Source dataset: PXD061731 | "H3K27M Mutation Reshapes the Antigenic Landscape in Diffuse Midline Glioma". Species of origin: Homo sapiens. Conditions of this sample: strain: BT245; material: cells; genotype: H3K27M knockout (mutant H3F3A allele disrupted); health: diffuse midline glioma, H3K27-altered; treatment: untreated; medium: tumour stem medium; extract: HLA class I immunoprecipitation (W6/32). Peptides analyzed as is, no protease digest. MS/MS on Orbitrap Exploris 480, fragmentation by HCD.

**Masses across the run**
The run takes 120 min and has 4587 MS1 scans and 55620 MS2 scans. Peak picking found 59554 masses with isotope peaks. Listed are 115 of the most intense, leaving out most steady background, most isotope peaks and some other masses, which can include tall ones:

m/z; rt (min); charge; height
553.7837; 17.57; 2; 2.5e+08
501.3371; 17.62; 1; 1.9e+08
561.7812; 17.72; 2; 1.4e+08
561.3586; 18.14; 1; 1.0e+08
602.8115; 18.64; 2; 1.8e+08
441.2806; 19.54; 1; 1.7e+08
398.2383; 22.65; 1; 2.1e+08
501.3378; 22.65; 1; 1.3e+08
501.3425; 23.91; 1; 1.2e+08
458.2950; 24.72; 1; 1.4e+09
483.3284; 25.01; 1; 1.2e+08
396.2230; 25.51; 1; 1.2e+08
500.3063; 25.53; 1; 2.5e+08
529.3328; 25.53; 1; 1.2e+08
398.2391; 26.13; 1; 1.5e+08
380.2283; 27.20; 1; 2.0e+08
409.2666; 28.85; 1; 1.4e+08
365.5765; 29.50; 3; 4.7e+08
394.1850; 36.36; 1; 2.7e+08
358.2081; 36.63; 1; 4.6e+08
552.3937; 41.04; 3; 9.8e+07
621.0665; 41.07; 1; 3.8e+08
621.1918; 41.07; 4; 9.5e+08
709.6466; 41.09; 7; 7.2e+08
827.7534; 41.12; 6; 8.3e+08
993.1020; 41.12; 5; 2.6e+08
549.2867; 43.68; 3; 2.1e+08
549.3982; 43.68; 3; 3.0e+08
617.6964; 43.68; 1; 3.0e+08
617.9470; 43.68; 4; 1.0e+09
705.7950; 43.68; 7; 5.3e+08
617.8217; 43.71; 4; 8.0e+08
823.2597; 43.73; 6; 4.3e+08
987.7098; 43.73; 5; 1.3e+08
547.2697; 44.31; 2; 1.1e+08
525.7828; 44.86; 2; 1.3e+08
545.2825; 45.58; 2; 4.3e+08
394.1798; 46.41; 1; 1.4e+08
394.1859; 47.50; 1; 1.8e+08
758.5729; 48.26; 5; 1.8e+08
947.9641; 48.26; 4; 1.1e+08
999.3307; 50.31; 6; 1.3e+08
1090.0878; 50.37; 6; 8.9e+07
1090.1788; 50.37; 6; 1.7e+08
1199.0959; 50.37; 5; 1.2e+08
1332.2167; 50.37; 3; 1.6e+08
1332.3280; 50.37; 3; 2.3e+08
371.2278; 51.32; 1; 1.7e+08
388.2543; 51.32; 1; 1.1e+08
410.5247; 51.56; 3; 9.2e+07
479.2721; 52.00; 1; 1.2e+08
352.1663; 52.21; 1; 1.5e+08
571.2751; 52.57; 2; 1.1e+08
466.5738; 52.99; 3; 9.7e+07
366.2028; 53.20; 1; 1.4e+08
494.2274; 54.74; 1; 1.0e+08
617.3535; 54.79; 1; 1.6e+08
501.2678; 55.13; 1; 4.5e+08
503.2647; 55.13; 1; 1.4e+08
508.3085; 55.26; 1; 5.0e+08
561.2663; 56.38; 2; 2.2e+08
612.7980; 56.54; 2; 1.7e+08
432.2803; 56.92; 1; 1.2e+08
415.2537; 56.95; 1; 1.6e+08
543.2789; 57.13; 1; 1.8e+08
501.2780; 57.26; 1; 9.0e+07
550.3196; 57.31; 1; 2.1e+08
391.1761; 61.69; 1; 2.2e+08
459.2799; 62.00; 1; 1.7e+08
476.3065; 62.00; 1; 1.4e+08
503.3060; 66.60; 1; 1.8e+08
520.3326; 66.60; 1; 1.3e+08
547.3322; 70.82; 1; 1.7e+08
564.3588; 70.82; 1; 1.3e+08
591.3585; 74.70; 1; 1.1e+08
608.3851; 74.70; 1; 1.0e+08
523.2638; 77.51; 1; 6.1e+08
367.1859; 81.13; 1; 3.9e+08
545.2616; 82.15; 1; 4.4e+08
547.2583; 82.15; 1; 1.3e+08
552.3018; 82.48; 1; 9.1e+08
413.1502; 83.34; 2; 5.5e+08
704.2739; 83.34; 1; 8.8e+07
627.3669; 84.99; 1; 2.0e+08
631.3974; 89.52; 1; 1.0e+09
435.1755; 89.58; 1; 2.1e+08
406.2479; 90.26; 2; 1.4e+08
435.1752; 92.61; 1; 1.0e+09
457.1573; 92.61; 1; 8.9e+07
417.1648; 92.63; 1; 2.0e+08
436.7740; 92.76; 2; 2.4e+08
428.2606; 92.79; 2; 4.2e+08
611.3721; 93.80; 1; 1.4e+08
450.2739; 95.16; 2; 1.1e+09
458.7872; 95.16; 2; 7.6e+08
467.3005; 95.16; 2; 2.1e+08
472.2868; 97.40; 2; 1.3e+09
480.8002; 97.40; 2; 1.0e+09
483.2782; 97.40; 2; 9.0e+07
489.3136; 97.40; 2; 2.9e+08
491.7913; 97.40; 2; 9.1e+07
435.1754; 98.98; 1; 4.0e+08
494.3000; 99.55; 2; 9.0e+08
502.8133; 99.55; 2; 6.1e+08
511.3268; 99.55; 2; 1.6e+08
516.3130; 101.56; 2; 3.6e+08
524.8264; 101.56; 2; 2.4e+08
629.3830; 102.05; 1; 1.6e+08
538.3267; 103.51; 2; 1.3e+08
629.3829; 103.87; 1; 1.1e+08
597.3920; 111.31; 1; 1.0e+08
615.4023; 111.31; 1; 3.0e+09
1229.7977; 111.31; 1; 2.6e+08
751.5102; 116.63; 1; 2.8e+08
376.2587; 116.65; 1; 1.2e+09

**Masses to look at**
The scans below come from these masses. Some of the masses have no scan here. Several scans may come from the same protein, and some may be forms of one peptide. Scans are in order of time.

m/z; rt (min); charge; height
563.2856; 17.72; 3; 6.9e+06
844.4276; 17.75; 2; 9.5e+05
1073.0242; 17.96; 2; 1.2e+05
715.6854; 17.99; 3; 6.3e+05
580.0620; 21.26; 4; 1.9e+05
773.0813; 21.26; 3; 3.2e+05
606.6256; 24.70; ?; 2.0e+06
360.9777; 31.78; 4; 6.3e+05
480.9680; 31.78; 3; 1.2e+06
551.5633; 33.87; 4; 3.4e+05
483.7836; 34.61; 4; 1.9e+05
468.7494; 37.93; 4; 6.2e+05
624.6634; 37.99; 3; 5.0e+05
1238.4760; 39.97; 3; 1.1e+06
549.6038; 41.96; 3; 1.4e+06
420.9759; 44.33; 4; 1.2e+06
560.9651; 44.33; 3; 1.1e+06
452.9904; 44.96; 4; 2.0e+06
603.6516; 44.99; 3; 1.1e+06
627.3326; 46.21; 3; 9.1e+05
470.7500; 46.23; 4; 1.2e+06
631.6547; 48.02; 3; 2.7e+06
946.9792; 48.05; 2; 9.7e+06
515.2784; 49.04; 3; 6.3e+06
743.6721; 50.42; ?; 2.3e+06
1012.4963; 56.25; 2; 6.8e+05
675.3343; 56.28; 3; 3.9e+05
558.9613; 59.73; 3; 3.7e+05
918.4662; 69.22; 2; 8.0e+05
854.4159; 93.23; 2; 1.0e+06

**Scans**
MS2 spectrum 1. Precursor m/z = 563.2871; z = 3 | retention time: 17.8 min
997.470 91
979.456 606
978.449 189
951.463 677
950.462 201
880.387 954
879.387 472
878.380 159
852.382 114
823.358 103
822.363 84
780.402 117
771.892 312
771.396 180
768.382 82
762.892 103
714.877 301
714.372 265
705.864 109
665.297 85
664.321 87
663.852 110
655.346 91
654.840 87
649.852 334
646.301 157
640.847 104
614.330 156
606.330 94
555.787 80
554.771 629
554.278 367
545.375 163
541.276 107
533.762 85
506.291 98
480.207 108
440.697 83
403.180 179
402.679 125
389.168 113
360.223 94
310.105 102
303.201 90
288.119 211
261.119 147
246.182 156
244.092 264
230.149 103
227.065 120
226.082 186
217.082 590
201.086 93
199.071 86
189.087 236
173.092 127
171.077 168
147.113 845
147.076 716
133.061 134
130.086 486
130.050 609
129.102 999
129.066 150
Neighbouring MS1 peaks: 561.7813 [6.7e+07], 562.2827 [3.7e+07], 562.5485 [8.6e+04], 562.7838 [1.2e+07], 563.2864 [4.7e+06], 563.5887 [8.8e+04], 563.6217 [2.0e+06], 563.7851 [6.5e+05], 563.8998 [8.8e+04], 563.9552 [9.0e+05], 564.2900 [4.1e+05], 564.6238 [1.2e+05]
What it could be:
#1 TDATKEKPKEVAENQ, 99%
From: Band 4.1-like protein 2 (EPB41L2, O43491)
Labelled peaks:
147.076 → y1
261.119 → y2
217.082 → b2
288.119 → b3
389.168 → b4
646.301 → b6
614.330 → b11²⁺
649.852 → b12²⁺
714.372 → b13²⁺
771.396 → b14²⁺
129.066 → y1-H2O
130.050 → y1-NH3
244.092 → y2-NH3
199.071 → b2-H2O
555.787 → b10-H2O²⁺
640.847 → b12-H2O²⁺
705.864 → b13-NH3²⁺
189.087 → a2
714.877 → b13²⁺ M+1
771.892 → b14²⁺ M+1

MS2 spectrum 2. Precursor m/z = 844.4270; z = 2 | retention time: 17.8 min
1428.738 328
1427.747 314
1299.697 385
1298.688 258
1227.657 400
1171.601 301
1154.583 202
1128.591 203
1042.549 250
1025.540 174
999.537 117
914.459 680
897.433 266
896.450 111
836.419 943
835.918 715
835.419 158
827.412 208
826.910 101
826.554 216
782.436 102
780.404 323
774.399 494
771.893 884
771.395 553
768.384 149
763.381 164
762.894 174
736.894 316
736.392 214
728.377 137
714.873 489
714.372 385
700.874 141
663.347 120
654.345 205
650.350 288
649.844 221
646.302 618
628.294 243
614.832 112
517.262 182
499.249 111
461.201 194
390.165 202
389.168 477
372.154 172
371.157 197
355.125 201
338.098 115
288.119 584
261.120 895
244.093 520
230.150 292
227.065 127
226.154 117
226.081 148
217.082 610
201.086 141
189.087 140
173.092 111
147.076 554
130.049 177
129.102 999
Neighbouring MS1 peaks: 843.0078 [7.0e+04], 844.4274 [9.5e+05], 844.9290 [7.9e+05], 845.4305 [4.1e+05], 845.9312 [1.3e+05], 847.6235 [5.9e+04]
The same neutral mass as scan 1, in a different charge state and at about the same time. Recurring here: that scan's b3, b4, b6, b12²⁺, b13²⁺, b14²⁺, y1 and y2.
What it could be:
#1 TDATKEKPKEVAENQ, 99%
From: Band 4.1-like protein 2 (EPB41L2, O43491)
Labelled peaks:
147.076 → y1
261.120 → y2
390.165 → y3
461.201 → y4
914.459 → y8
1042.549 → y9
1171.601 → y10
1299.697 → y11
650.350 → y11²⁺
700.874 → y12²⁺
736.392 → y13²⁺
217.082 → b2
288.119 → b3
389.168 → b4
517.262 → b5
646.302 → b6
774.399 → b7
999.537 → b9
1128.591 → b10
1227.657 → b11
1298.688 → b12
649.844 → b12²⁺
1427.747 → b13
714.372 → b13²⁺
771.395 → b14²⁺
130.049 → y1-NH3
244.093 → y2-NH3
372.154 → y3-H2O
896.450 → y8-H2O
897.433 → y8-NH3
1154.583 → y10-NH3
371.157 → b4-H2O
499.249 → b5-H2O
628.294 → b6-H2O
189.087 → a2
835.419 → p-H2O²⁺
835.918 → p-NH3²⁺
173.092 → int. AT
201.086 → int. AE
226.154 → int. KP
230.150 → int. TK
654.345 → int. PKEVAE
714.873 → b13²⁺ M+1
736.894 → y13²⁺ M+1
771.893 → b14²⁺ M+1
836.419 → p-NH3²⁺ M+1
1428.738 → b13 M+1

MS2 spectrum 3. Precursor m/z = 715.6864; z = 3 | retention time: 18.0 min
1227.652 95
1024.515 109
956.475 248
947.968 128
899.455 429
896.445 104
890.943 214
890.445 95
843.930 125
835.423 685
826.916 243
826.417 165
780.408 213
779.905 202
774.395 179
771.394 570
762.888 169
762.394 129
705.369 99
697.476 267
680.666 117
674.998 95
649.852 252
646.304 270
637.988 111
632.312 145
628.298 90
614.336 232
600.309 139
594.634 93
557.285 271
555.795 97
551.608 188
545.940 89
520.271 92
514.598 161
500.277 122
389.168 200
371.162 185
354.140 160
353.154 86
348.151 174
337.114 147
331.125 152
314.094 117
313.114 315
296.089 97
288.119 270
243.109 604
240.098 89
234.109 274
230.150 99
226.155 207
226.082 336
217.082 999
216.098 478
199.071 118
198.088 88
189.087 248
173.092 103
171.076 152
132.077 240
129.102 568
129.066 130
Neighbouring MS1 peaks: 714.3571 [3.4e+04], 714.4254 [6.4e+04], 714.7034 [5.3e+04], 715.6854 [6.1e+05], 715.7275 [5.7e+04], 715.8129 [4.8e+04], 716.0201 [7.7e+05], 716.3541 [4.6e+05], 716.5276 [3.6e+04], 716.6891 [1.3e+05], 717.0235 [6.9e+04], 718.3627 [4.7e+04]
Against scan 1, the neutral mass is about 457.20 Da heavier. Shared peaks include scan 1's b2, b3, b4, b6, b11²⁺, b12²⁺ and b14²⁺.
What it could be:
#1 TDATKEKPKEVAENQQNQS, 99%
From: Band 4.1-like protein 2 (EPB41L2, O43491)
Labelled peaks:
234.109 → y2
348.151 → y3
217.082 → b2
288.119 → b3
389.168 → b4
646.304 → b6
774.395 → b7
500.277 → b9²⁺
1227.652 → b11
614.336 → b11²⁺
649.852 → b12²⁺
771.394 → b14²⁺
835.423 → b15²⁺
899.455 → b16²⁺
956.475 → b17²⁺
216.098 → y2-H2O
331.125 → y3-NH3
199.071 → b2-H2O
628.298 → b6-H2O
555.795 → b10-H2O²⁺
705.369 → b13-H2O²⁺
762.394 → b14-H2O²⁺
762.888 → b14-NH3²⁺
826.417 → b15-H2O²⁺
826.916 → b15-NH3²⁺
890.445 → b16-H2O²⁺
890.943 → b16-NH3²⁺
947.968 → b17-NH3²⁺
189.087 → a2
173.092 → int. AT
226.155 → int. KP
230.150 → int. TK
243.109 → int. NQ

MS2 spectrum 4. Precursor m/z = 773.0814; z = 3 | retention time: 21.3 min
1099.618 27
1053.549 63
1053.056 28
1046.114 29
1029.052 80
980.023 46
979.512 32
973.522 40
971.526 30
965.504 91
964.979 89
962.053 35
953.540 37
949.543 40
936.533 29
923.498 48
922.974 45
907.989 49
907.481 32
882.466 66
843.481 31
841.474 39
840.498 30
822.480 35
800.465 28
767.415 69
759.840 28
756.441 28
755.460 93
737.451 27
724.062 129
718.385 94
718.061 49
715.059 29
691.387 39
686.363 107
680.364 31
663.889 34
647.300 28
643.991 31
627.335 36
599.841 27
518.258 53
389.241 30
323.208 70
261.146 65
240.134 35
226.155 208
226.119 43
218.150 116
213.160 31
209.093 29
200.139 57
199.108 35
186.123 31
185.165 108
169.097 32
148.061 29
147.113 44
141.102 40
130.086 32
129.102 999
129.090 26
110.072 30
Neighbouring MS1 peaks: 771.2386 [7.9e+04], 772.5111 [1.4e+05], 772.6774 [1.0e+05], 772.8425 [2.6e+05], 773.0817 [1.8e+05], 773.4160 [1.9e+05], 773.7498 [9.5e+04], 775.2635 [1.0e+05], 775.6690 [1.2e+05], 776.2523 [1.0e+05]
What it could be:
#1 LVSKEREEKVKETQEDKLE, 90%
From: Band 4.1-like protein 2 (EPB41L2, O43491)
Labelled peaks:
148.061 → y1
261.146 → y2
389.241 → y3
1053.056 → y17²⁺
213.160 → b2
971.526 → b8
1099.618 → b9
599.841 → b10²⁺
663.889 → b11²⁺
907.481 → b15²⁺
1029.052 → b17²⁺
185.165 → a2
767.415 → p-NH3³⁺
907.989 → b15²⁺ M+1
1053.549 → y17²⁺ M+1

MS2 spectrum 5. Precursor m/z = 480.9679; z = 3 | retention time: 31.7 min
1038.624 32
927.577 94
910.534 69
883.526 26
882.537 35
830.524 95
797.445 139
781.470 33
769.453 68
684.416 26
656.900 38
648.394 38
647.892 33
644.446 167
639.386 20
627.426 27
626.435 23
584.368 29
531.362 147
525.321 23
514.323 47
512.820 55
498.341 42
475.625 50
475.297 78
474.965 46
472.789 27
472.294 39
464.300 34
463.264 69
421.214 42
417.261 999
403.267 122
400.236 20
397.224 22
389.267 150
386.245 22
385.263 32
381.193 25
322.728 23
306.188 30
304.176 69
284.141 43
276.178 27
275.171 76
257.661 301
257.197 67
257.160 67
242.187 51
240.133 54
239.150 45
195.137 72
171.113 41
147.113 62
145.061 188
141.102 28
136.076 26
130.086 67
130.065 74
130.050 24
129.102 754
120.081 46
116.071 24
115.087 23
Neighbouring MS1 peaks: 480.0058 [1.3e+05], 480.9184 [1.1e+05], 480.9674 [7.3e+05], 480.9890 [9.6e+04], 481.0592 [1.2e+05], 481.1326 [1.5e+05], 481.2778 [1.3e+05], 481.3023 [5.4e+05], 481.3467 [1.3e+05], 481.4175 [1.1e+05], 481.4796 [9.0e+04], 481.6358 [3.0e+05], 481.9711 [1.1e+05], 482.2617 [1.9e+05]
What it could be:
#1 RFIPPWLKKQK, 99%
From: Band 4.1-like protein 2 (EPB41L2, O43491)
Labelled peaks:
147.113 → y1
275.171 → y2
403.267 → y3
531.362 → y4
644.446 → y5
322.728 → y5²⁺
830.524 → y6
927.577 → y7
464.300 → y7²⁺
512.820 → y8²⁺
304.176 → b2
417.261 → b3
257.661 → b4²⁺
306.188 → b5²⁺
797.445 → b6
910.534 → b7
1038.624 → b8
647.892 → b10²⁺
129.102 → y1-H2O
130.086 → y1-NH3
257.160 → y2-H2O
386.245 → y3-NH3
627.426 → y5-NH3
400.236 → b3-NH3
639.386 → b10-NH3²⁺
276.178 → a2
389.267 → a3
769.453 → a6
882.537 → a7
474.965 → p-H2O³⁺
475.297 → p-NH3³⁺
242.187 → int. LK
257.197 → int. KK
284.141 → int. PW
381.193 → int. PPW
397.224 → int. PWL
498.341 → int. LKKQ
525.321 → int. PWLK
781.470 → int. PWLKKQ
120.081 → Imm-F
648.394 → b10²⁺ M+1

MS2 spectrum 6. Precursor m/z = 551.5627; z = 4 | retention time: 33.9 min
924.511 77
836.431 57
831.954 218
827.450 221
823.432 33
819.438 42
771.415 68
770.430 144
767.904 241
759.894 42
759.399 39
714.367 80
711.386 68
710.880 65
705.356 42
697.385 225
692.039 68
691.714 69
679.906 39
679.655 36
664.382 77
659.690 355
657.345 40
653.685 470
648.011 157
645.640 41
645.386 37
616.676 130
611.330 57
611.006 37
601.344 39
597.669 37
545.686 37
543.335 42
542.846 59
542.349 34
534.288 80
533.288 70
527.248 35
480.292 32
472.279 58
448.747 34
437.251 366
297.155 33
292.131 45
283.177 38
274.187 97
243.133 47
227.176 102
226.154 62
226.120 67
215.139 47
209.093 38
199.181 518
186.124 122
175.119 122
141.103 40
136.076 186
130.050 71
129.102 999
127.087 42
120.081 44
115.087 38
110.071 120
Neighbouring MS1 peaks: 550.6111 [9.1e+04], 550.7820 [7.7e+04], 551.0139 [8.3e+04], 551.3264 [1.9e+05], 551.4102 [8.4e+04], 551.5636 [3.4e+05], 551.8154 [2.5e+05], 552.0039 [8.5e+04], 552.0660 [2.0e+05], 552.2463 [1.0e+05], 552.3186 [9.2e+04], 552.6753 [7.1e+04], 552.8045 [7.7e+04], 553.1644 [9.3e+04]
What it could be:
#1 LIEGKKNSLRVEGDNIYVR, 99%
From: Band 4.1-like protein 2 (EPB41L2, O43491)
Labelled peaks:
175.119 → y1
274.187 → y2
437.251 → y3
664.382 → y5
836.431 → y7
710.880 → y12²⁺
767.904 → y13²⁺
831.954 → y14²⁺
597.669 → y15³⁺
924.511 → y16²⁺
616.676 → y16³⁺
659.690 → y17³⁺
697.385 → y18³⁺
227.176 → b2
770.430 → b14²⁺
827.450 → b15²⁺
823.432 → y14-NH3²⁺
199.181 → a2
186.124 → int. GK
215.139 → int. IE-CO
243.133 → int. IE
136.076 → Imm-Y
711.386 → y12²⁺ M+1

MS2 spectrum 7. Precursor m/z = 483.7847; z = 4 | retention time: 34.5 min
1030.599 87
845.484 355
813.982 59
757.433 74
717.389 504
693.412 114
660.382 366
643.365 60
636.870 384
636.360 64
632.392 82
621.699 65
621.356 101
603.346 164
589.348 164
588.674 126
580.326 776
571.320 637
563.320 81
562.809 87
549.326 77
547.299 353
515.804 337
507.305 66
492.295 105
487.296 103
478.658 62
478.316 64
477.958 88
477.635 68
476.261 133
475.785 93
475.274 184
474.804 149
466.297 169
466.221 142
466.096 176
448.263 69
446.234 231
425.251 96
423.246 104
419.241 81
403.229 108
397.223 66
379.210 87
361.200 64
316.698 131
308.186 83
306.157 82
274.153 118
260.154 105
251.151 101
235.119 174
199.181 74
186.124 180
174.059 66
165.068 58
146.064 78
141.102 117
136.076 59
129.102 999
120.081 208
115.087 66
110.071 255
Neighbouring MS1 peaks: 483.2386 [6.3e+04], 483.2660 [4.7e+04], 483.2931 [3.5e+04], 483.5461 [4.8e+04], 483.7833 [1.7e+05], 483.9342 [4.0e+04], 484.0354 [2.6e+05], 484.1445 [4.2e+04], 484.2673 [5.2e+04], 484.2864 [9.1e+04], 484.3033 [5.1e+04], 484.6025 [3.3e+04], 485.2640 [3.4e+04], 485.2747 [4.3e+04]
What it could be:
#1 APHLQLIEGKKNSLRVE, 99%
From: Band 4.1-like protein 2 (EPB41L2, O43491)
Labelled peaks:
403.229 → y3
603.346 → y5
717.389 → y6
845.484 → y7
423.246 → y7²⁺
487.296 → y8²⁺
1030.599 → y9
515.804 → y9²⁺
580.326 → y10²⁺
636.870 → y11²⁺
693.412 → y12²⁺
757.433 → y13²⁺
813.982 → y14²⁺
588.674 → y15³⁺
306.157 → b3
419.241 → b4
547.299 → b5
274.153 → b5²⁺
660.382 → b6
571.320 → y10-H2O²⁺
141.102 → a2
632.392 → a6
186.124 → int. GK
235.119 → int. PH
251.151 → int. HL
379.210 → int. HLQ
476.261 → int. PHLQ
492.295 → int. HLQL
589.348 → int. PHLQL
110.071 → Imm-H

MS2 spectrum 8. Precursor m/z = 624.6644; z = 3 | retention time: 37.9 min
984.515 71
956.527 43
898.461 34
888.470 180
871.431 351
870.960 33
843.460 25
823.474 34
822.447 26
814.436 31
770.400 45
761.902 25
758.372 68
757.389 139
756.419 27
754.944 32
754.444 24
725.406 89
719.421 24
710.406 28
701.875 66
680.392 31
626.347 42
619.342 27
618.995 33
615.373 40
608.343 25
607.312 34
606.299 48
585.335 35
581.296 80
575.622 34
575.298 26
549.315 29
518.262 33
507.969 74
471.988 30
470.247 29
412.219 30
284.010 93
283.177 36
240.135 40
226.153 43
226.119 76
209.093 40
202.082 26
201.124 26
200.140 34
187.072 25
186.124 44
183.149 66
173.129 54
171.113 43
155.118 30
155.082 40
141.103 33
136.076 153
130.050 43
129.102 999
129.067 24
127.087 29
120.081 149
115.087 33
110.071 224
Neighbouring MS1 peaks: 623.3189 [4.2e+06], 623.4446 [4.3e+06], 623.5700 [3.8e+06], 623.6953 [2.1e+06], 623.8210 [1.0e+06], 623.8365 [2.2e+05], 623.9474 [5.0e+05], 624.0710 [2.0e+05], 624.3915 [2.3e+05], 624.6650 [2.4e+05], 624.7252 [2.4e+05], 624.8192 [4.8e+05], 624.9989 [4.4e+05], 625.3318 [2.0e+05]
What it could be:
#1 SLRVEGDNIYVRHSNL, 99%
From: Band 4.1-like protein 2 (EPB41L2, O43491)
Labelled peaks:
626.347 → y5
725.406 → y6
888.470 → y7
758.372 → y13²⁺
201.124 → b2
585.335 → b5
757.389 → b7
871.431 → b8
984.515 → b9
701.875 → b12²⁺
770.400 → b13²⁺
870.960 → b15²⁺
607.312 → y10-NH3²⁺
761.902 → b13-NH3²⁺
173.129 → a2
618.995 → p-NH3³⁺
110.071 → Imm-H
136.076 → Imm-Y

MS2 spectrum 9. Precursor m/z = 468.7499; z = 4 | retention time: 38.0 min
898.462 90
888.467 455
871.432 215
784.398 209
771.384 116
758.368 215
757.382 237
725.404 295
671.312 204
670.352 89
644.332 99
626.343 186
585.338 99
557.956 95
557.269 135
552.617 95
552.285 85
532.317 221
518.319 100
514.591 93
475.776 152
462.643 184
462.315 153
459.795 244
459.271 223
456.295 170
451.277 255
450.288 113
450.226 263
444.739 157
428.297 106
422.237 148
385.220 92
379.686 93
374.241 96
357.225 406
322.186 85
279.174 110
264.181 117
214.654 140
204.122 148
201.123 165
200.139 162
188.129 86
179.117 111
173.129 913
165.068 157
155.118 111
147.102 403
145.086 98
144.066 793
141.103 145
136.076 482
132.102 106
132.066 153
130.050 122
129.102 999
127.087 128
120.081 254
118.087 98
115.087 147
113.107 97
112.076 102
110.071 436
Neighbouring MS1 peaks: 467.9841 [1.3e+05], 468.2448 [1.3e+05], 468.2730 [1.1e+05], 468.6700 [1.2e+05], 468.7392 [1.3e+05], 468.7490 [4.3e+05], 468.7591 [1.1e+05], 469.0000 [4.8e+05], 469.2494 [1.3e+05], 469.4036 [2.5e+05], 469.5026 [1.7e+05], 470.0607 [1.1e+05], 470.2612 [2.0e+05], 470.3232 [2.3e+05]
Same neutral mass as scan 8, in a different charge state and at about the same time. Recurring here: that scan's b2, b5, b7, b8, y5, y6, y7 and y13²⁺.
What it could be:
#1 SLRVEGDNIYVRHSNL, 99%
From: Band 4.1-like protein 2 (EPB41L2, O43491)
Labelled peaks:
132.102 → y1
626.343 → y5
725.404 → y6
888.467 → y7
444.739 → y7²⁺
644.332 → y11²⁺
758.368 → y13²⁺
557.956 → y14³⁺
201.123 → b2
357.225 → b3
179.117 → b3²⁺
456.295 → b4
585.338 → b5
757.382 → b7
871.432 → b8
173.129 → a2
428.297 → a4
385.220 → int. RVE
110.071 → Imm-H
136.076 → Imm-Y

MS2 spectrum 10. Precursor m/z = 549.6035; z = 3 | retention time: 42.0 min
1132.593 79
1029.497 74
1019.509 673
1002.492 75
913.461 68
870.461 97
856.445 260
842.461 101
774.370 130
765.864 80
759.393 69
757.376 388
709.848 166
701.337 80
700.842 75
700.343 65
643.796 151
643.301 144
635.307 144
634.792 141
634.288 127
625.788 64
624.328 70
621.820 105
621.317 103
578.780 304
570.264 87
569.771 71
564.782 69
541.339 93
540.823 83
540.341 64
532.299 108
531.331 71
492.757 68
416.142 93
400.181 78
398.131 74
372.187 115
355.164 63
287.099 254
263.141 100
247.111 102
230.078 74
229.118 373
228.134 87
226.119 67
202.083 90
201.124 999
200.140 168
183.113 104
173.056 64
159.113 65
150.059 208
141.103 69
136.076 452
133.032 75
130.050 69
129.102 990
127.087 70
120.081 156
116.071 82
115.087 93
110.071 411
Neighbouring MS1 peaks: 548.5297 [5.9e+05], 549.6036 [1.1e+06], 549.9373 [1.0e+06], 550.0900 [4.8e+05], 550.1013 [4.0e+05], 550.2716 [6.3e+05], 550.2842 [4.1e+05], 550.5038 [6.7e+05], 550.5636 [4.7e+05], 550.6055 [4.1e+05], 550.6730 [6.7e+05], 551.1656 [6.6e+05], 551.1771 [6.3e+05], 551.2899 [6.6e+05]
What it could be:
#1 VEGDNIYVRHSNLM, 99%
From: Band 4.1-like protein 2 (EPB41L2, O43491)
Labelled peaks:
150.059 → y1
263.141 → y2
757.376 → y6
856.445 → y7
1019.509 → y8
1132.593 → y9
709.848 → y12²⁺
774.370 → y13²⁺
229.118 → b2
1002.492 → y8-NH3
700.842 → y12-H2O²⁺
701.337 → y12-NH3²⁺
1029.497 → b9-NH3
201.124 → a2
173.056 → int. GD
200.140 → int. NI-CO
202.083 → int. SN
228.134 → int. NI
230.078 → int. DN
287.099 → int. GDN
400.181 → int. GDNI
416.142 → int. EGDN
110.071 → Imm-H
136.076 → Imm-Y

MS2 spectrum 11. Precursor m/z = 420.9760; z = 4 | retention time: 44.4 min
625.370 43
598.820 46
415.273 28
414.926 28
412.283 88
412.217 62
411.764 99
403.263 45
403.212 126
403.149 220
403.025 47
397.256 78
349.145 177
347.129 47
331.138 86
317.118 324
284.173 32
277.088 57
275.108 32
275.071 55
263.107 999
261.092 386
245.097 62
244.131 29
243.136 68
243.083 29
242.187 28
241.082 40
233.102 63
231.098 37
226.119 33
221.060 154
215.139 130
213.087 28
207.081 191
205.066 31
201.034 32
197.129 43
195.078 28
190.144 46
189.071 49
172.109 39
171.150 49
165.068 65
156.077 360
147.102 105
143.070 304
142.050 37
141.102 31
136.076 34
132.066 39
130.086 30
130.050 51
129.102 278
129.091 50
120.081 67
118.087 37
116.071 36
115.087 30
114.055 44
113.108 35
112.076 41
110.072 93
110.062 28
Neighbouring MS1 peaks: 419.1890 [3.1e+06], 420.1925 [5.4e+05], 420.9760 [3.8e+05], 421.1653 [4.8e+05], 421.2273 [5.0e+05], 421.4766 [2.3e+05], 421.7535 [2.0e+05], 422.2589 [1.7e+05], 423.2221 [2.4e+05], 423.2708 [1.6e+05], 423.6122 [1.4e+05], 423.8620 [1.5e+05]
What it could be:
#1 LEELDKAQEDILKH, 90%
From: Band 4.1-like protein 2 (EPB41L2, O43491)
Labelled peaks:
156.077 → y1
284.173 → y2
397.256 → y3
625.370 → y5
598.820 → y10²⁺
243.136 → b2
215.139 → a2
110.072 → Imm-H

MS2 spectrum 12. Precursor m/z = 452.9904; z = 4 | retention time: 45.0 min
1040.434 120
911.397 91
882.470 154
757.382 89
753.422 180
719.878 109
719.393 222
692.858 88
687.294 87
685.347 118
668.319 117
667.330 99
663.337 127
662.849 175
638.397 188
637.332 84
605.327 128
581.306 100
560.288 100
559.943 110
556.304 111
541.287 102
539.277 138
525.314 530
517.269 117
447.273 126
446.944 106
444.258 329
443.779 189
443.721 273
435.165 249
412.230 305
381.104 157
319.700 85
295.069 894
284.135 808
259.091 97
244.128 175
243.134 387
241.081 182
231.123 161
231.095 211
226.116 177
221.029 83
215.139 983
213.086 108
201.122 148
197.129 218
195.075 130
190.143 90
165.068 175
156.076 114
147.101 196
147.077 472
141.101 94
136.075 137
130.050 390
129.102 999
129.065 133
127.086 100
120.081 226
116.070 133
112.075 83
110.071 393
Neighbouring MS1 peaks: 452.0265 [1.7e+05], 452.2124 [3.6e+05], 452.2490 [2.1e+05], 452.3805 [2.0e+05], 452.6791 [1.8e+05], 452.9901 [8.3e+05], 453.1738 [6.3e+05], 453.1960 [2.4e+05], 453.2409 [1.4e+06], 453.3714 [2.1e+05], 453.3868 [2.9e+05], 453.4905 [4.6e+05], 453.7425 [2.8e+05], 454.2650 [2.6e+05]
Against scan 11, the neutral mass is about 128.06 Da heavier. Recurring here: that scan's b2. Shifted by that mass, divided by the ion's charge: scan 11's y1 to 284.135 (y2 here), y2 to 412.230 (y3 here), y3 to 525.314 (y4 here), y5 to 753.422 (y6 here), y10²⁺ to 662.849 (y11²⁺ here).
What it could be:
#1 LEELDKAQEDILKHQ, 99%
From: Band 4.1-like protein 2 (EPB41L2, O43491)
Labelled peaks:
147.077 → y1
284.135 → y2
412.230 → y3
525.314 → y4
638.397 → y5
319.700 → y5²⁺
753.422 → y6
882.470 → y7
541.287 → y9²⁺
605.327 → y10²⁺
662.849 → y11²⁺
719.393 → y12²⁺
243.134 → b2
129.065 → y1-H2O
130.050 → y1-NH3
215.139 → a2
110.071 → Imm-H

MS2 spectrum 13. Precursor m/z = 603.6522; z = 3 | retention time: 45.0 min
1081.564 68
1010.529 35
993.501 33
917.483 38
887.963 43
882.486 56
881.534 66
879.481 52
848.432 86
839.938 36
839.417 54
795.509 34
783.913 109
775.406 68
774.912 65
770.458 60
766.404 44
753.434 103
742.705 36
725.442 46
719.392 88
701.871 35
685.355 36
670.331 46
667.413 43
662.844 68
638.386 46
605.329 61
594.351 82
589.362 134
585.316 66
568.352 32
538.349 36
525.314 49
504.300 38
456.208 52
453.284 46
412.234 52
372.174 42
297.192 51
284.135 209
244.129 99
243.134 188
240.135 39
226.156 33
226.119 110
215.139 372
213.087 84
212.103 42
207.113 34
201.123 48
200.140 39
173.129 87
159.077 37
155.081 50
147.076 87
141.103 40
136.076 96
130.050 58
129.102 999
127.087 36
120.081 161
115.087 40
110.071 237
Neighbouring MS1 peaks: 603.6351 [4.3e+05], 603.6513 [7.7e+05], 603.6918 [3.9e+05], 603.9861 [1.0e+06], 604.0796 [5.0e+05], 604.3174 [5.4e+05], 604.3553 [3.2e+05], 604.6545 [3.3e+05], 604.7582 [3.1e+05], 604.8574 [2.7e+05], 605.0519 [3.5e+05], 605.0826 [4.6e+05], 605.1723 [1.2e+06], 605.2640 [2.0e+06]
Same neutral mass as scan 12, in a different charge state and at about the same time. Recurring here: that scan's y3, y4, y5, y6, y7, y10²⁺, y11²⁺ and y12²⁺.
What it could be:
#1 LEELDKAQEDILKHQ, 99%
From: Band 4.1-like protein 2 (EPB41L2, O43491)
Labelled peaks:
147.076 → y1
284.135 → y2
412.234 → y3
525.314 → y4
638.386 → y5
753.434 → y6
882.486 → y7
1010.529 → y8
1081.564 → y9
605.329 → y10²⁺
662.844 → y11²⁺
719.392 → y12²⁺
783.913 → y13²⁺
848.432 → y14²⁺
243.134 → b2
372.174 → b3
130.050 → y1-NH3
993.501 → y8-NH3
774.912 → y13-H2O²⁺
775.406 → y13-NH3²⁺
839.417 → y14-H2O²⁺
215.139 → a2
200.140 → int. KA
244.129 → int. DK
110.071 → Imm-H

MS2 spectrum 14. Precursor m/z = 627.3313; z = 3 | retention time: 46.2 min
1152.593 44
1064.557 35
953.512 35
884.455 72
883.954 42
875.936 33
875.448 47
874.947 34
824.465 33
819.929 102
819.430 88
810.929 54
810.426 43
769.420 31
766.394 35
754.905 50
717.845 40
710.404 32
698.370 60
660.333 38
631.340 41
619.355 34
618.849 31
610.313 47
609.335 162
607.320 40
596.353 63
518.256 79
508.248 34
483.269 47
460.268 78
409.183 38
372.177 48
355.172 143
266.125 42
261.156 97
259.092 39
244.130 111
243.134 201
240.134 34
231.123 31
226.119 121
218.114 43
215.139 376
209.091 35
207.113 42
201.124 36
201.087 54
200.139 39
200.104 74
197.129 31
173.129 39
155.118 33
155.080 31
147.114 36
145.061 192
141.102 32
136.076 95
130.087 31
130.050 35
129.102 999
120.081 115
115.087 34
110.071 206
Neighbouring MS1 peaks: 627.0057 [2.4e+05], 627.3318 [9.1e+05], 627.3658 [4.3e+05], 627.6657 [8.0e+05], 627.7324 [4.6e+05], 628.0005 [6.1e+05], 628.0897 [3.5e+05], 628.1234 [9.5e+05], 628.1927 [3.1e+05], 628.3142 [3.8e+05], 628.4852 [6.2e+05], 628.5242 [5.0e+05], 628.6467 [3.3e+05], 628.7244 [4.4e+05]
Against scan 13, this peptide measures about 71.04 Da heavier. Recurring here: that scan's b2 and b3. Shifted by that mass: that scan's y1 to 218.114 (y2 here), y2 to 355.172 (y3 here), y3 to 483.269 (y4 here), y4 to 596.353 (y5 here), y6 to 824.465 (y7 here).
What it could be:
#1 LEELDKAQEDILKHQA, 99%
From: Band 4.1-like protein 2 (EPB41L2, O43491)
Labelled peaks:
218.114 → y2
355.172 → y3
483.269 → y4
596.353 → y5
824.465 → y7
953.512 → y8
1152.593 → y10
698.370 → y12²⁺
754.905 → y13²⁺
819.430 → y14²⁺
883.954 → y15²⁺
243.134 → b2
372.177 → b3
200.104 → y2-H2O
201.087 → y2-NH3
810.426 → y14-H2O²⁺
874.947 → y15-H2O²⁺
875.448 → y15-NH3²⁺
215.139 → a2
110.071 → Imm-H
810.929 → y14-H2O²⁺ M+1
819.929 → y14²⁺ M+1
884.455 → y15²⁺ M+1

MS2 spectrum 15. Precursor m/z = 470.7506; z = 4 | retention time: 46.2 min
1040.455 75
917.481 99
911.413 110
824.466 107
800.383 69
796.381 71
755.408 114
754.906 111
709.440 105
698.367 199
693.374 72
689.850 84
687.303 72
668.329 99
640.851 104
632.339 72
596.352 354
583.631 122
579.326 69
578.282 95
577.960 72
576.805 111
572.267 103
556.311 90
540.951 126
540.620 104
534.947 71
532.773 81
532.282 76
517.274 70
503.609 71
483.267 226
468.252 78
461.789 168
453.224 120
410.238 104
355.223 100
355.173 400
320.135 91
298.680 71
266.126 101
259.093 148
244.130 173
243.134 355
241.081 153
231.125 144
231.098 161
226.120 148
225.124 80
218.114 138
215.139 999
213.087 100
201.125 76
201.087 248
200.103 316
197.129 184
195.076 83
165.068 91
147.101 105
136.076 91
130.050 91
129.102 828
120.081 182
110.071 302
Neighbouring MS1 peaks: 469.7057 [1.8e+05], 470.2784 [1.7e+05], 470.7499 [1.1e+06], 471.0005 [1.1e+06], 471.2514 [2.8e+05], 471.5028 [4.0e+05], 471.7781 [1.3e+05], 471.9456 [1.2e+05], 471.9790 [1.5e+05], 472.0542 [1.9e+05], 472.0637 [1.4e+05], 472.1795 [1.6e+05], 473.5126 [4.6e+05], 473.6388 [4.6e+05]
Same neutral mass as scan 14, at another charge and at about the same time. The peaks in common include scan 14's b2, y2, y3, y4, y5, y7, y12²⁺ and y13²⁺.
What it could be:
#1 LEELDKAQEDILKHQA, 99%
From: Band 4.1-like protein 2 (EPB41L2, O43491)
Labelled peaks:
218.114 → y2
355.173 → y3
483.267 → y4
596.352 → y5
298.680 → y5²⁺
709.440 → y6
355.223 → y6²⁺
824.466 → y7
576.805 → y10²⁺
640.851 → y11²⁺
698.367 → y12²⁺
754.906 → y13²⁺
503.609 → y13³⁺
243.134 → b2
200.103 → y2-H2O
201.087 → y2-NH3
579.326 → y5-NH3
468.252 → y8-H2O²⁺
532.282 → y9-H2O²⁺
532.773 → y9-NH3²⁺
632.339 → y11-NH3²⁺
689.850 → y12-NH3²⁺
225.124 → b2-H2O
215.139 → a2
231.098 → int. EE-CO
241.081 → int. EE-H2O
244.130 → int. DK
259.093 → int. EE
266.126 → int. HQ
110.071 → Imm-H
755.408 → y13²⁺ M+1

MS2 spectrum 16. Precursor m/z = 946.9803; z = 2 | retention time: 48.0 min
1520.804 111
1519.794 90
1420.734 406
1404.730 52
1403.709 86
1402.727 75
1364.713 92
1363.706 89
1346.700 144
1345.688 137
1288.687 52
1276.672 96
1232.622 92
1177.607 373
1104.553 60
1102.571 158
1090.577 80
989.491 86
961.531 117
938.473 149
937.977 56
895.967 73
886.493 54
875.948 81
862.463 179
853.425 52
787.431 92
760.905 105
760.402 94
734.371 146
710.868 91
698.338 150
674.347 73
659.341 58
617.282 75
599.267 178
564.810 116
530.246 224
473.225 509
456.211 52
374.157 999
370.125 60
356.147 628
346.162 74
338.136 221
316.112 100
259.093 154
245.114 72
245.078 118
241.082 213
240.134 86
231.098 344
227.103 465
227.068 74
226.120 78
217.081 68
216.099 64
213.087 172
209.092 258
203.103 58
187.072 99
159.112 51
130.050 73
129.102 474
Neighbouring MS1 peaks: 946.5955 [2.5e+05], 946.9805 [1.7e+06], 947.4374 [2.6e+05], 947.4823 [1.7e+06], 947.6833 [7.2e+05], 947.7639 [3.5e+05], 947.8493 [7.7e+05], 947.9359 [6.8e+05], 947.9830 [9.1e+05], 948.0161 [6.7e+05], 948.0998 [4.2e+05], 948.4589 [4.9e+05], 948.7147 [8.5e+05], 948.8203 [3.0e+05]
What it could be:
#1 [+42.0106]-TTEVGSVSEVKKDSSQLG, 99%
From: Band 4.1-like protein 2 (EPB41L2, O43491)
Labelled peaks:
734.371 → y7
862.463 → y8
961.531 → y9
1090.577 → y10
1177.607 → y11
1276.672 → y12
1363.706 → y13
1420.734 → y14
710.868 → y14²⁺
1519.794 → y15
760.402 → y15²⁺
245.114 → b2
374.157 → b3
473.225 → b4
530.246 → b5
617.282 → b6
1345.688 → y13-H2O
1403.709 → y14-NH3
227.103 → b2-H2O
356.147 → b3-H2O
599.267 → b6-H2O
698.338 → b7-H2O
346.162 → a3
937.977 → p-H2O²⁺
938.473 → p-NH3²⁺
203.103 → int. TE-CO
213.087 → int. TE-H2O
216.099 → int. SQ
217.081 → int. SE
231.098 → int. TE
760.905 → y15²⁺ M+1
1346.700 → y13-H2O M+1
1364.713 → y13 M+1
1520.804 → y15 M+1

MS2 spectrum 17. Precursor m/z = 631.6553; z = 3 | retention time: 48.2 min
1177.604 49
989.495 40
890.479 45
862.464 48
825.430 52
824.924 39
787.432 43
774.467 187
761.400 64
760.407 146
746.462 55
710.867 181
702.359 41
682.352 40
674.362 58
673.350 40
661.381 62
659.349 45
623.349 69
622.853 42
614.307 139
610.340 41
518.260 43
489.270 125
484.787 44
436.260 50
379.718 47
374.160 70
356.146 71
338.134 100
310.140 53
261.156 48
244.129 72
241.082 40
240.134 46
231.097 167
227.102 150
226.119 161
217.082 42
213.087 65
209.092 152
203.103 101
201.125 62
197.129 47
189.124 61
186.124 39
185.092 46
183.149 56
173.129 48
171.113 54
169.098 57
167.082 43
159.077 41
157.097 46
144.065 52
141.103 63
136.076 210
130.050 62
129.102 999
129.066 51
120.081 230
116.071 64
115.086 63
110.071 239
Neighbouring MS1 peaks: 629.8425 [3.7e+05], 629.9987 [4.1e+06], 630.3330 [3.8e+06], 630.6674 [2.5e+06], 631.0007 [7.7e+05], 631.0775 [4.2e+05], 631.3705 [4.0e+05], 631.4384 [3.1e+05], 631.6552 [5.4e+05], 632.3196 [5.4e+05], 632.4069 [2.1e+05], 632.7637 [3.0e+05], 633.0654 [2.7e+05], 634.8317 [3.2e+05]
The same neutral mass as scan 16, at another charge and at about the same time. Shared peaks include scan 16's b3, y8, y11, y14²⁺ and y15²⁺.
What it could be:
#1 [+42.0106]-TTEVGSVSEVKKDSSQLG, 90%
From: Band 4.1-like protein 2 (EPB41L2, O43491)
Labelled peaks:
189.124 → y2
862.464 → y8
1177.604 → y11
682.352 → y13²⁺
710.867 → y14²⁺
760.407 → y15²⁺
824.924 → y16²⁺
144.065 → b1
374.160 → b3
171.113 → y2-H2O
673.350 → y13-H2O²⁺
702.359 → y14-NH3²⁺
227.102 → b2-H2O
356.146 → b3-H2O
116.071 → a1
825.430 → y16²⁺ M+1

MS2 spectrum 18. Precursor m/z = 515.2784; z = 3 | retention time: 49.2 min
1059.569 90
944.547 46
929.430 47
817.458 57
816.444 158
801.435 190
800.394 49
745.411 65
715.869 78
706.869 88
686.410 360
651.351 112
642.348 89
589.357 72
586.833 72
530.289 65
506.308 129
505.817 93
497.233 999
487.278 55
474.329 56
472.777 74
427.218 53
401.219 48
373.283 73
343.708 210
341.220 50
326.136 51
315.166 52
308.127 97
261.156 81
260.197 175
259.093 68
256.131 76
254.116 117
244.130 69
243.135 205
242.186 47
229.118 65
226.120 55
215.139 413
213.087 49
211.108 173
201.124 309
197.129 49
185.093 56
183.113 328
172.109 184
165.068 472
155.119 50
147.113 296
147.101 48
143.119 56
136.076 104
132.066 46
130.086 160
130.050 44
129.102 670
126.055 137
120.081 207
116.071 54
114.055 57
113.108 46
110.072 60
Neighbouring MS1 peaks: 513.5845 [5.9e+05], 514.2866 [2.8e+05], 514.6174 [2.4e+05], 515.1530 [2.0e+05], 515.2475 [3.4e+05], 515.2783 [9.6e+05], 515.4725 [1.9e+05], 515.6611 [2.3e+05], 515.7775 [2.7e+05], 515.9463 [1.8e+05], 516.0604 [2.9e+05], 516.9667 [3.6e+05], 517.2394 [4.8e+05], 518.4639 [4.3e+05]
Compared with scan 11, this peptide measures about 137.06 Da lighter. Shared peaks include that scan's b2. Moved by the same mass, divided by the ion's charge: that scan's y2 to 147.113 (y1 here), y3 to 260.197 (y2 here), y10²⁺ to 530.289 (y9²⁺ here).
What it could be:
#1 LEELDKAQEDILK, 99%
From: Band 4.1-like protein 2 (EPB41L2, O43491)
Labelled peaks:
147.113 → y1
260.197 → y2
373.283 → y3
745.411 → y6
816.444 → y7
944.547 → y8
472.777 → y8²⁺
1059.569 → y9
530.289 → y9²⁺
586.833 → y10²⁺
651.351 → y11²⁺
715.869 → y12²⁺
243.135 → b2
129.102 → y1-H2O
130.086 → y1-NH3
242.186 → y2-H2O
642.348 → y11-H2O²⁺
706.869 → y12-H2O²⁺
215.139 → a2
315.166 → int. DKA

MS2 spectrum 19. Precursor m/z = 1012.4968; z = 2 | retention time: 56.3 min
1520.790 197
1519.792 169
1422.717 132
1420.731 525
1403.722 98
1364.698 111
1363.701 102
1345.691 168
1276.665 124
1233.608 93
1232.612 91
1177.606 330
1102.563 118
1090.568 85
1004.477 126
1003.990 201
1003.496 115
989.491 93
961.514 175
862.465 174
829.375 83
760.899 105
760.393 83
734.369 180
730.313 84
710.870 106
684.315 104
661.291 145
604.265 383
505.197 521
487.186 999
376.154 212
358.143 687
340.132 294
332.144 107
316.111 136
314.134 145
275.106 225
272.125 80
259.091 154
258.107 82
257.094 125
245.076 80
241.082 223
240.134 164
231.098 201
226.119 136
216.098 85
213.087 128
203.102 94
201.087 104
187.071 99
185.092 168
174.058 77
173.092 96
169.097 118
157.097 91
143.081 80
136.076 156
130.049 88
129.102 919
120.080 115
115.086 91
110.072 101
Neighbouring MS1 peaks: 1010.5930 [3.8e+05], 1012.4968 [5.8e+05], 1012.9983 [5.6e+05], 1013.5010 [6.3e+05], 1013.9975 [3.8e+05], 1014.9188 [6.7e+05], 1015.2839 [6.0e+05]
Against scan 16, this peptide measures about 131.03 Da heavier. Shared peaks include scan 16's y10, y11, y12, y13, y14, y14²⁺, y15 and y15²⁺. Shifted by that mass: scan 16's b2 to 376.154 (b3 here), b3 to 505.197 (b4 here), b4 to 604.265 (b5 here), b5 to 661.291 (b6 here).
What it could be:
#1 [+42.0106]-MTTEVGSVSEVKKDSSQLG, 99%
From: Band 4.1-like protein 2 (EPB41L2, O43491)
Labelled peaks:
734.369 → y7
862.465 → y8
1090.568 → y10
1177.606 → y11
1276.665 → y12
1363.701 → y13
1420.731 → y14
710.870 → y14²⁺
1519.792 → y15
760.393 → y15²⁺
174.058 → b1
275.106 → b2
376.154 → b3
505.197 → b4
604.265 → b5
661.291 → b6
1345.691 → y13-H2O
257.094 → b2-H2O
358.143 → b3-H2O
487.186 → b4-H2O
730.313 → b7-H2O
829.375 → b8-H2O
1003.496 → p-H2O²⁺
1003.990 → p-NH3²⁺
129.102 → int. VG-CO
157.097 → int. VG
185.092 → int. TT-H2O
203.102 → int. TT
213.087 → int. TE-H2O
216.098 → int. SQ
231.098 → int. TE
314.134 → int. TTE-H2O
332.144 → int. TTE
760.899 → y15²⁺ M+1
1364.698 → y13 M+1
1520.790 → y15 M+1

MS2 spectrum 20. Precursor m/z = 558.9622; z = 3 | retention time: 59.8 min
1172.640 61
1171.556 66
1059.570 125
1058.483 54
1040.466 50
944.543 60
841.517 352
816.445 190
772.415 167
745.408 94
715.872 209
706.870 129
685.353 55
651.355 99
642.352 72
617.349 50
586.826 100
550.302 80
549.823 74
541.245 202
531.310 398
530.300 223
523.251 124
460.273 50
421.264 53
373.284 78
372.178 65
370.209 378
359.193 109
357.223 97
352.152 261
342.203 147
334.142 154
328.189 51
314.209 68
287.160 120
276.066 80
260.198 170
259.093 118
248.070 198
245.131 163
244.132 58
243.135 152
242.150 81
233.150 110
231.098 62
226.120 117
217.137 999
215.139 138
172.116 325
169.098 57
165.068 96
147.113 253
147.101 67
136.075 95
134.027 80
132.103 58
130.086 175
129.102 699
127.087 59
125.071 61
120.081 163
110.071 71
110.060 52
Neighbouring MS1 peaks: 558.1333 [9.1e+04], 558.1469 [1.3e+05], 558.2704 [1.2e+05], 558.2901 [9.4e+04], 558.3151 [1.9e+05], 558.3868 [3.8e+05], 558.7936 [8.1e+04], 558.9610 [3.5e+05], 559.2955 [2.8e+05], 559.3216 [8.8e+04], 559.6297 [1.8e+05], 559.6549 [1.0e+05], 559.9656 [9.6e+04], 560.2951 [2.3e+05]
Compared with scan 18, this peptide measures about 131.05 Da heavier. Recurring here: scan 18's y3, y6, y7, y8, y9, y10²⁺, y11²⁺ and y12²⁺.
What it could be:
#1 MLEELDKAQEDILK, 99%
From: Band 4.1-like protein 2 (EPB41L2, O43491)
Labelled peaks:
147.113 → y1
260.198 → y2
373.284 → y3
617.349 → y5
745.408 → y6
816.445 → y7
944.543 → y8
1059.570 → y9
1172.640 → y10
586.826 → y10²⁺
651.355 → y11²⁺
715.872 → y12²⁺
772.415 → y13²⁺
245.131 → b2
129.102 → y1-H2O
130.086 → y1-NH3
642.352 → y11-H2O²⁺
706.870 → y12-H2O²⁺
217.137 → a2
342.203 → int. DIL
372.178 → int. LEE

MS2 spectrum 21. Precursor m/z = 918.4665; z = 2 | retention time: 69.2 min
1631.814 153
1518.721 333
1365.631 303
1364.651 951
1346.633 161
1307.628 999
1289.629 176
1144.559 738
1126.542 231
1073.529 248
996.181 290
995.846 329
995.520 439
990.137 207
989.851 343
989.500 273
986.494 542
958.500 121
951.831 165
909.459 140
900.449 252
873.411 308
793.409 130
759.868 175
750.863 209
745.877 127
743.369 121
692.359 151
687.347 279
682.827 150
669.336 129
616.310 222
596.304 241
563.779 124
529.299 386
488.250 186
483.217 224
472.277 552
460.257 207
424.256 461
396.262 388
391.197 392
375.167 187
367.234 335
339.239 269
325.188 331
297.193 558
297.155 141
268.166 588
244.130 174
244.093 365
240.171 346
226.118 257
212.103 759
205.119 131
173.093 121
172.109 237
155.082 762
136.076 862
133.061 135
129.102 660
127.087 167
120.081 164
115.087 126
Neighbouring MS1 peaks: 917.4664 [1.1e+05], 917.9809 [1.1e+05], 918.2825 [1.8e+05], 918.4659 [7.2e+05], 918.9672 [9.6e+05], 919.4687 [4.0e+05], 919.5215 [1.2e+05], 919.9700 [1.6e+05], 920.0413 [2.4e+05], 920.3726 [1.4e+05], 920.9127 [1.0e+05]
What it could be:
#1 KDFPGAAGEISAYGPGLVS, 99%
From: Band 4.1-like protein 2 (EPB41L2, O43491)
Labelled peaks:
205.119 → y2
472.277 → y5
529.299 → y6
692.359 → y7
244.130 → b2
391.197 → b3
488.250 → b4
616.310 → b6
687.347 → b7
873.411 → b9
986.494 → b10
1073.529 → b11
1144.559 → b12
1307.628 → b13
1364.651 → b14
682.827 → b14²⁺
1518.721 → b16
759.868 → b16²⁺
1631.814 → b17
226.118 → b2-H2O
669.336 → b7-H2O
1126.542 → b12-H2O
563.779 → b12-H2O²⁺
1289.629 → b13-H2O
1346.633 → b14-H2O
750.863 → b16-H2O²⁺
460.257 → a4
958.500 → a10
909.459 → p-H2O²⁺
127.087 → int. PG-CO
155.082 → int. PG
212.103 → int. GPG
268.166 → int. PGL
297.155 → int. PGAA
325.188 → int. GPGL
367.234 → int. PGLV
375.167 → int. YGPG
483.217 → int. PGAAGE
120.081 → Imm-F
136.076 → Imm-Y

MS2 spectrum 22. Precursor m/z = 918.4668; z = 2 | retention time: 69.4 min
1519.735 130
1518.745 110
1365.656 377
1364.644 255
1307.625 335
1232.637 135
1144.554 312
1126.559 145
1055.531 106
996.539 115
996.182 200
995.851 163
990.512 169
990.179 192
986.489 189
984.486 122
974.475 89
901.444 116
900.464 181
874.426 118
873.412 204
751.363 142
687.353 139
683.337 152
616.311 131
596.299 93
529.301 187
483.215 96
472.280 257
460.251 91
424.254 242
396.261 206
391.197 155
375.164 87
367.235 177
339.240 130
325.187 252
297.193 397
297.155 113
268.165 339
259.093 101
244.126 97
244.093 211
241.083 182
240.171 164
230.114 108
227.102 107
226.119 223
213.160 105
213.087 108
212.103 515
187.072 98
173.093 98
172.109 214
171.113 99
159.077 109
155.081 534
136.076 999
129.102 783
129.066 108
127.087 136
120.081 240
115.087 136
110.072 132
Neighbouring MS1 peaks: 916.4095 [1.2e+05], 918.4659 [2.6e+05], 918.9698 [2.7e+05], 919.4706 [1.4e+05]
Same precursor as scan 21 and at about the same time. The peaks in common include that scan's b9, b10, b12, b13, b14, b16, y5 and y6.
What it could be:
#1 KDFPGAAGEISAYGPGLVS, 99%
From: Band 4.1-like protein 2 (EPB41L2, O43491)
Labelled peaks:
472.280 → y5
529.301 → y6
244.126 → b2
391.197 → b3
616.311 → b6
687.353 → b7
873.412 → b9
986.489 → b10
1144.554 → b12
1307.625 → b13
1364.644 → b14
1518.745 → b16
226.119 → b2-H2O
227.102 → b2-NH3
1055.531 → b11-H2O
1126.559 → b12-H2O
751.363 → b16-NH3²⁺
212.103 → int. GPG
268.165 → int. PGL
297.155 → int. PGAA
325.187 → int. GPGL
367.235 → int. PGLV
375.164 → int. YGPG
120.081 → Imm-F
136.076 → Imm-Y
1365.656 → b14 M+1

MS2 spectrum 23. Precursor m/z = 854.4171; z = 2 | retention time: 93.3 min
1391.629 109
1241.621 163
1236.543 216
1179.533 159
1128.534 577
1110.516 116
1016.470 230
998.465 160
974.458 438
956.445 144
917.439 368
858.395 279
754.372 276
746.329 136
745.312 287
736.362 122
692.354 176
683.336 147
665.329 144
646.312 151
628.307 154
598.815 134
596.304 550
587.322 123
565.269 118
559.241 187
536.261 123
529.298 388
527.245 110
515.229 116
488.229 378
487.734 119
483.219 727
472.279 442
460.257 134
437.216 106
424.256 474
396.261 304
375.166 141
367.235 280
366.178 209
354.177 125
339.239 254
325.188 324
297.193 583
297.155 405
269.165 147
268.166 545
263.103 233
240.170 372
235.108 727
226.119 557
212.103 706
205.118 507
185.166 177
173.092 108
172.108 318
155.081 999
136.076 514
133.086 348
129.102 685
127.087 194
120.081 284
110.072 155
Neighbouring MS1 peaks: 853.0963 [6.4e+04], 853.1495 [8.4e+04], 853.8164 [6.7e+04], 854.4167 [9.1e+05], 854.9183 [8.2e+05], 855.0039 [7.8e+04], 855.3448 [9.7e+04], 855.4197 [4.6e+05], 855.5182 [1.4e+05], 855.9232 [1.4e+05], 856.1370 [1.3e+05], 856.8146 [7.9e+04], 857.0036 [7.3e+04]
Compared with scan 21, this peptide measures about 128.10 Da lighter. Recurring here: scan 21's y2, y5, y6 and y7. Moved by the same mass: scan 21's b3 to 263.103 (b2 here), b7 to 559.241 (b6 here), b9 to 745.312 (b8 here), b10 to 858.395 (b9 here), b12 to 1016.470 (b11 here).
What it could be:
#1 DFPGAAGEISAYGPGLVS, 90%
From: Band 4.1-like protein 2 (EPB41L2, O43491)
Labelled peaks:
205.118 → y2
472.279 → y5
529.298 → y6
692.354 → y7
263.103 → b2
559.241 → b6
745.312 → b8
858.395 → b9
1016.470 → b11
1179.533 → b12
1236.543 → b13
998.465 → b11-H2O
235.108 → a2
212.103 → int. GPG
226.119 → int. PGA
268.166 → int. PGL
297.155 → int. PGAA
325.188 → int. GPGL
354.177 → int. PGAAG
367.235 → int. PGLV
375.166 → int. YGPG
483.219 → int. PGAAGE
120.081 → Imm-F
136.076 → Imm-Y

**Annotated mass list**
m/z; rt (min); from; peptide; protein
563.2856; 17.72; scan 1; TDATKEKPKEVAENQ; EPB41L2
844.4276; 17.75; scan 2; TDATKEKPKEVAENQ; EPB41L2
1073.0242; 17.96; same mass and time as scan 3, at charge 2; TDATKEKPKEVAENQQNQS; EPB41L2
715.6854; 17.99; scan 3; TDATKEKPKEVAENQQNQS; EPB41L2
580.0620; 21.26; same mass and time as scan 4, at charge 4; LVSKEREEKVKETQEDKLE; EPB41L2
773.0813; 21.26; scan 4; LVSKEREEKVKETQEDKLE; EPB41L2
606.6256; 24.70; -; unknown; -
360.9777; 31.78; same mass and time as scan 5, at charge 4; RFIPPWLKKQK; EPB41L2
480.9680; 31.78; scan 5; RFIPPWLKKQK; EPB41L2
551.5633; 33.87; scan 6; LIEGKKNSLRVEGDNIYVR; EPB41L2
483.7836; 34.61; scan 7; APHLQLIEGKKNSLRVE; EPB41L2
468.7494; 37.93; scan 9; SLRVEGDNIYVRHSNL; EPB41L2
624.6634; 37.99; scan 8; SLRVEGDNIYVRHSNL; EPB41L2
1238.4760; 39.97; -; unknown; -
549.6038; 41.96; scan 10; VEGDNIYVRHSNLM; EPB41L2
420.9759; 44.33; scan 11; LEELDKAQEDILKH; EPB41L2
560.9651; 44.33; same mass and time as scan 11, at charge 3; LEELDKAQEDILKH; EPB41L2
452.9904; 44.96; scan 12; LEELDKAQEDILKHQ; EPB41L2
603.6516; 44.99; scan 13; LEELDKAQEDILKHQ; EPB41L2
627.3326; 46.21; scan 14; LEELDKAQEDILKHQA; EPB41L2
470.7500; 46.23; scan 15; LEELDKAQEDILKHQA; EPB41L2
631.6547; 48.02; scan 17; [+42.0106]-TTEVGSVSEVKKDSSQLG; EPB41L2
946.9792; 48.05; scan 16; [+42.0106]-TTEVGSVSEVKKDSSQLG; EPB41L2
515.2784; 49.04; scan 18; LEELDKAQEDILK; EPB41L2
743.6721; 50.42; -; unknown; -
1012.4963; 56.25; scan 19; [+42.0106]-MTTEVGSVSEVKKDSSQLG; EPB41L2
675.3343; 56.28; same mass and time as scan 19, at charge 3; [+42.0106]-MTTEVGSVSEVKKDSSQLG; EPB41L2
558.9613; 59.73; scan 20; MLEELDKAQEDILK; EPB41L2
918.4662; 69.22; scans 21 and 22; KDFPGAAGEISAYGPGLVS; EPB41L2
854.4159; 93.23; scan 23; DFPGAAGEISAYGPGLVS; EPB41L2

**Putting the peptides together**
- Scans 1, 2, 3, 4, 5, 6, 7, 8, 9, 10, 11, 12, 13, 14, 15, 16, 17, 18, 19, 20, 21, 22 and 23: 17 peptides of Band 4.1-like protein 2 (EPB41L2, O43491). These scans cover residues 1-38, 76-86, 168-186, 565-583 and 602-646 of its 1005 residues.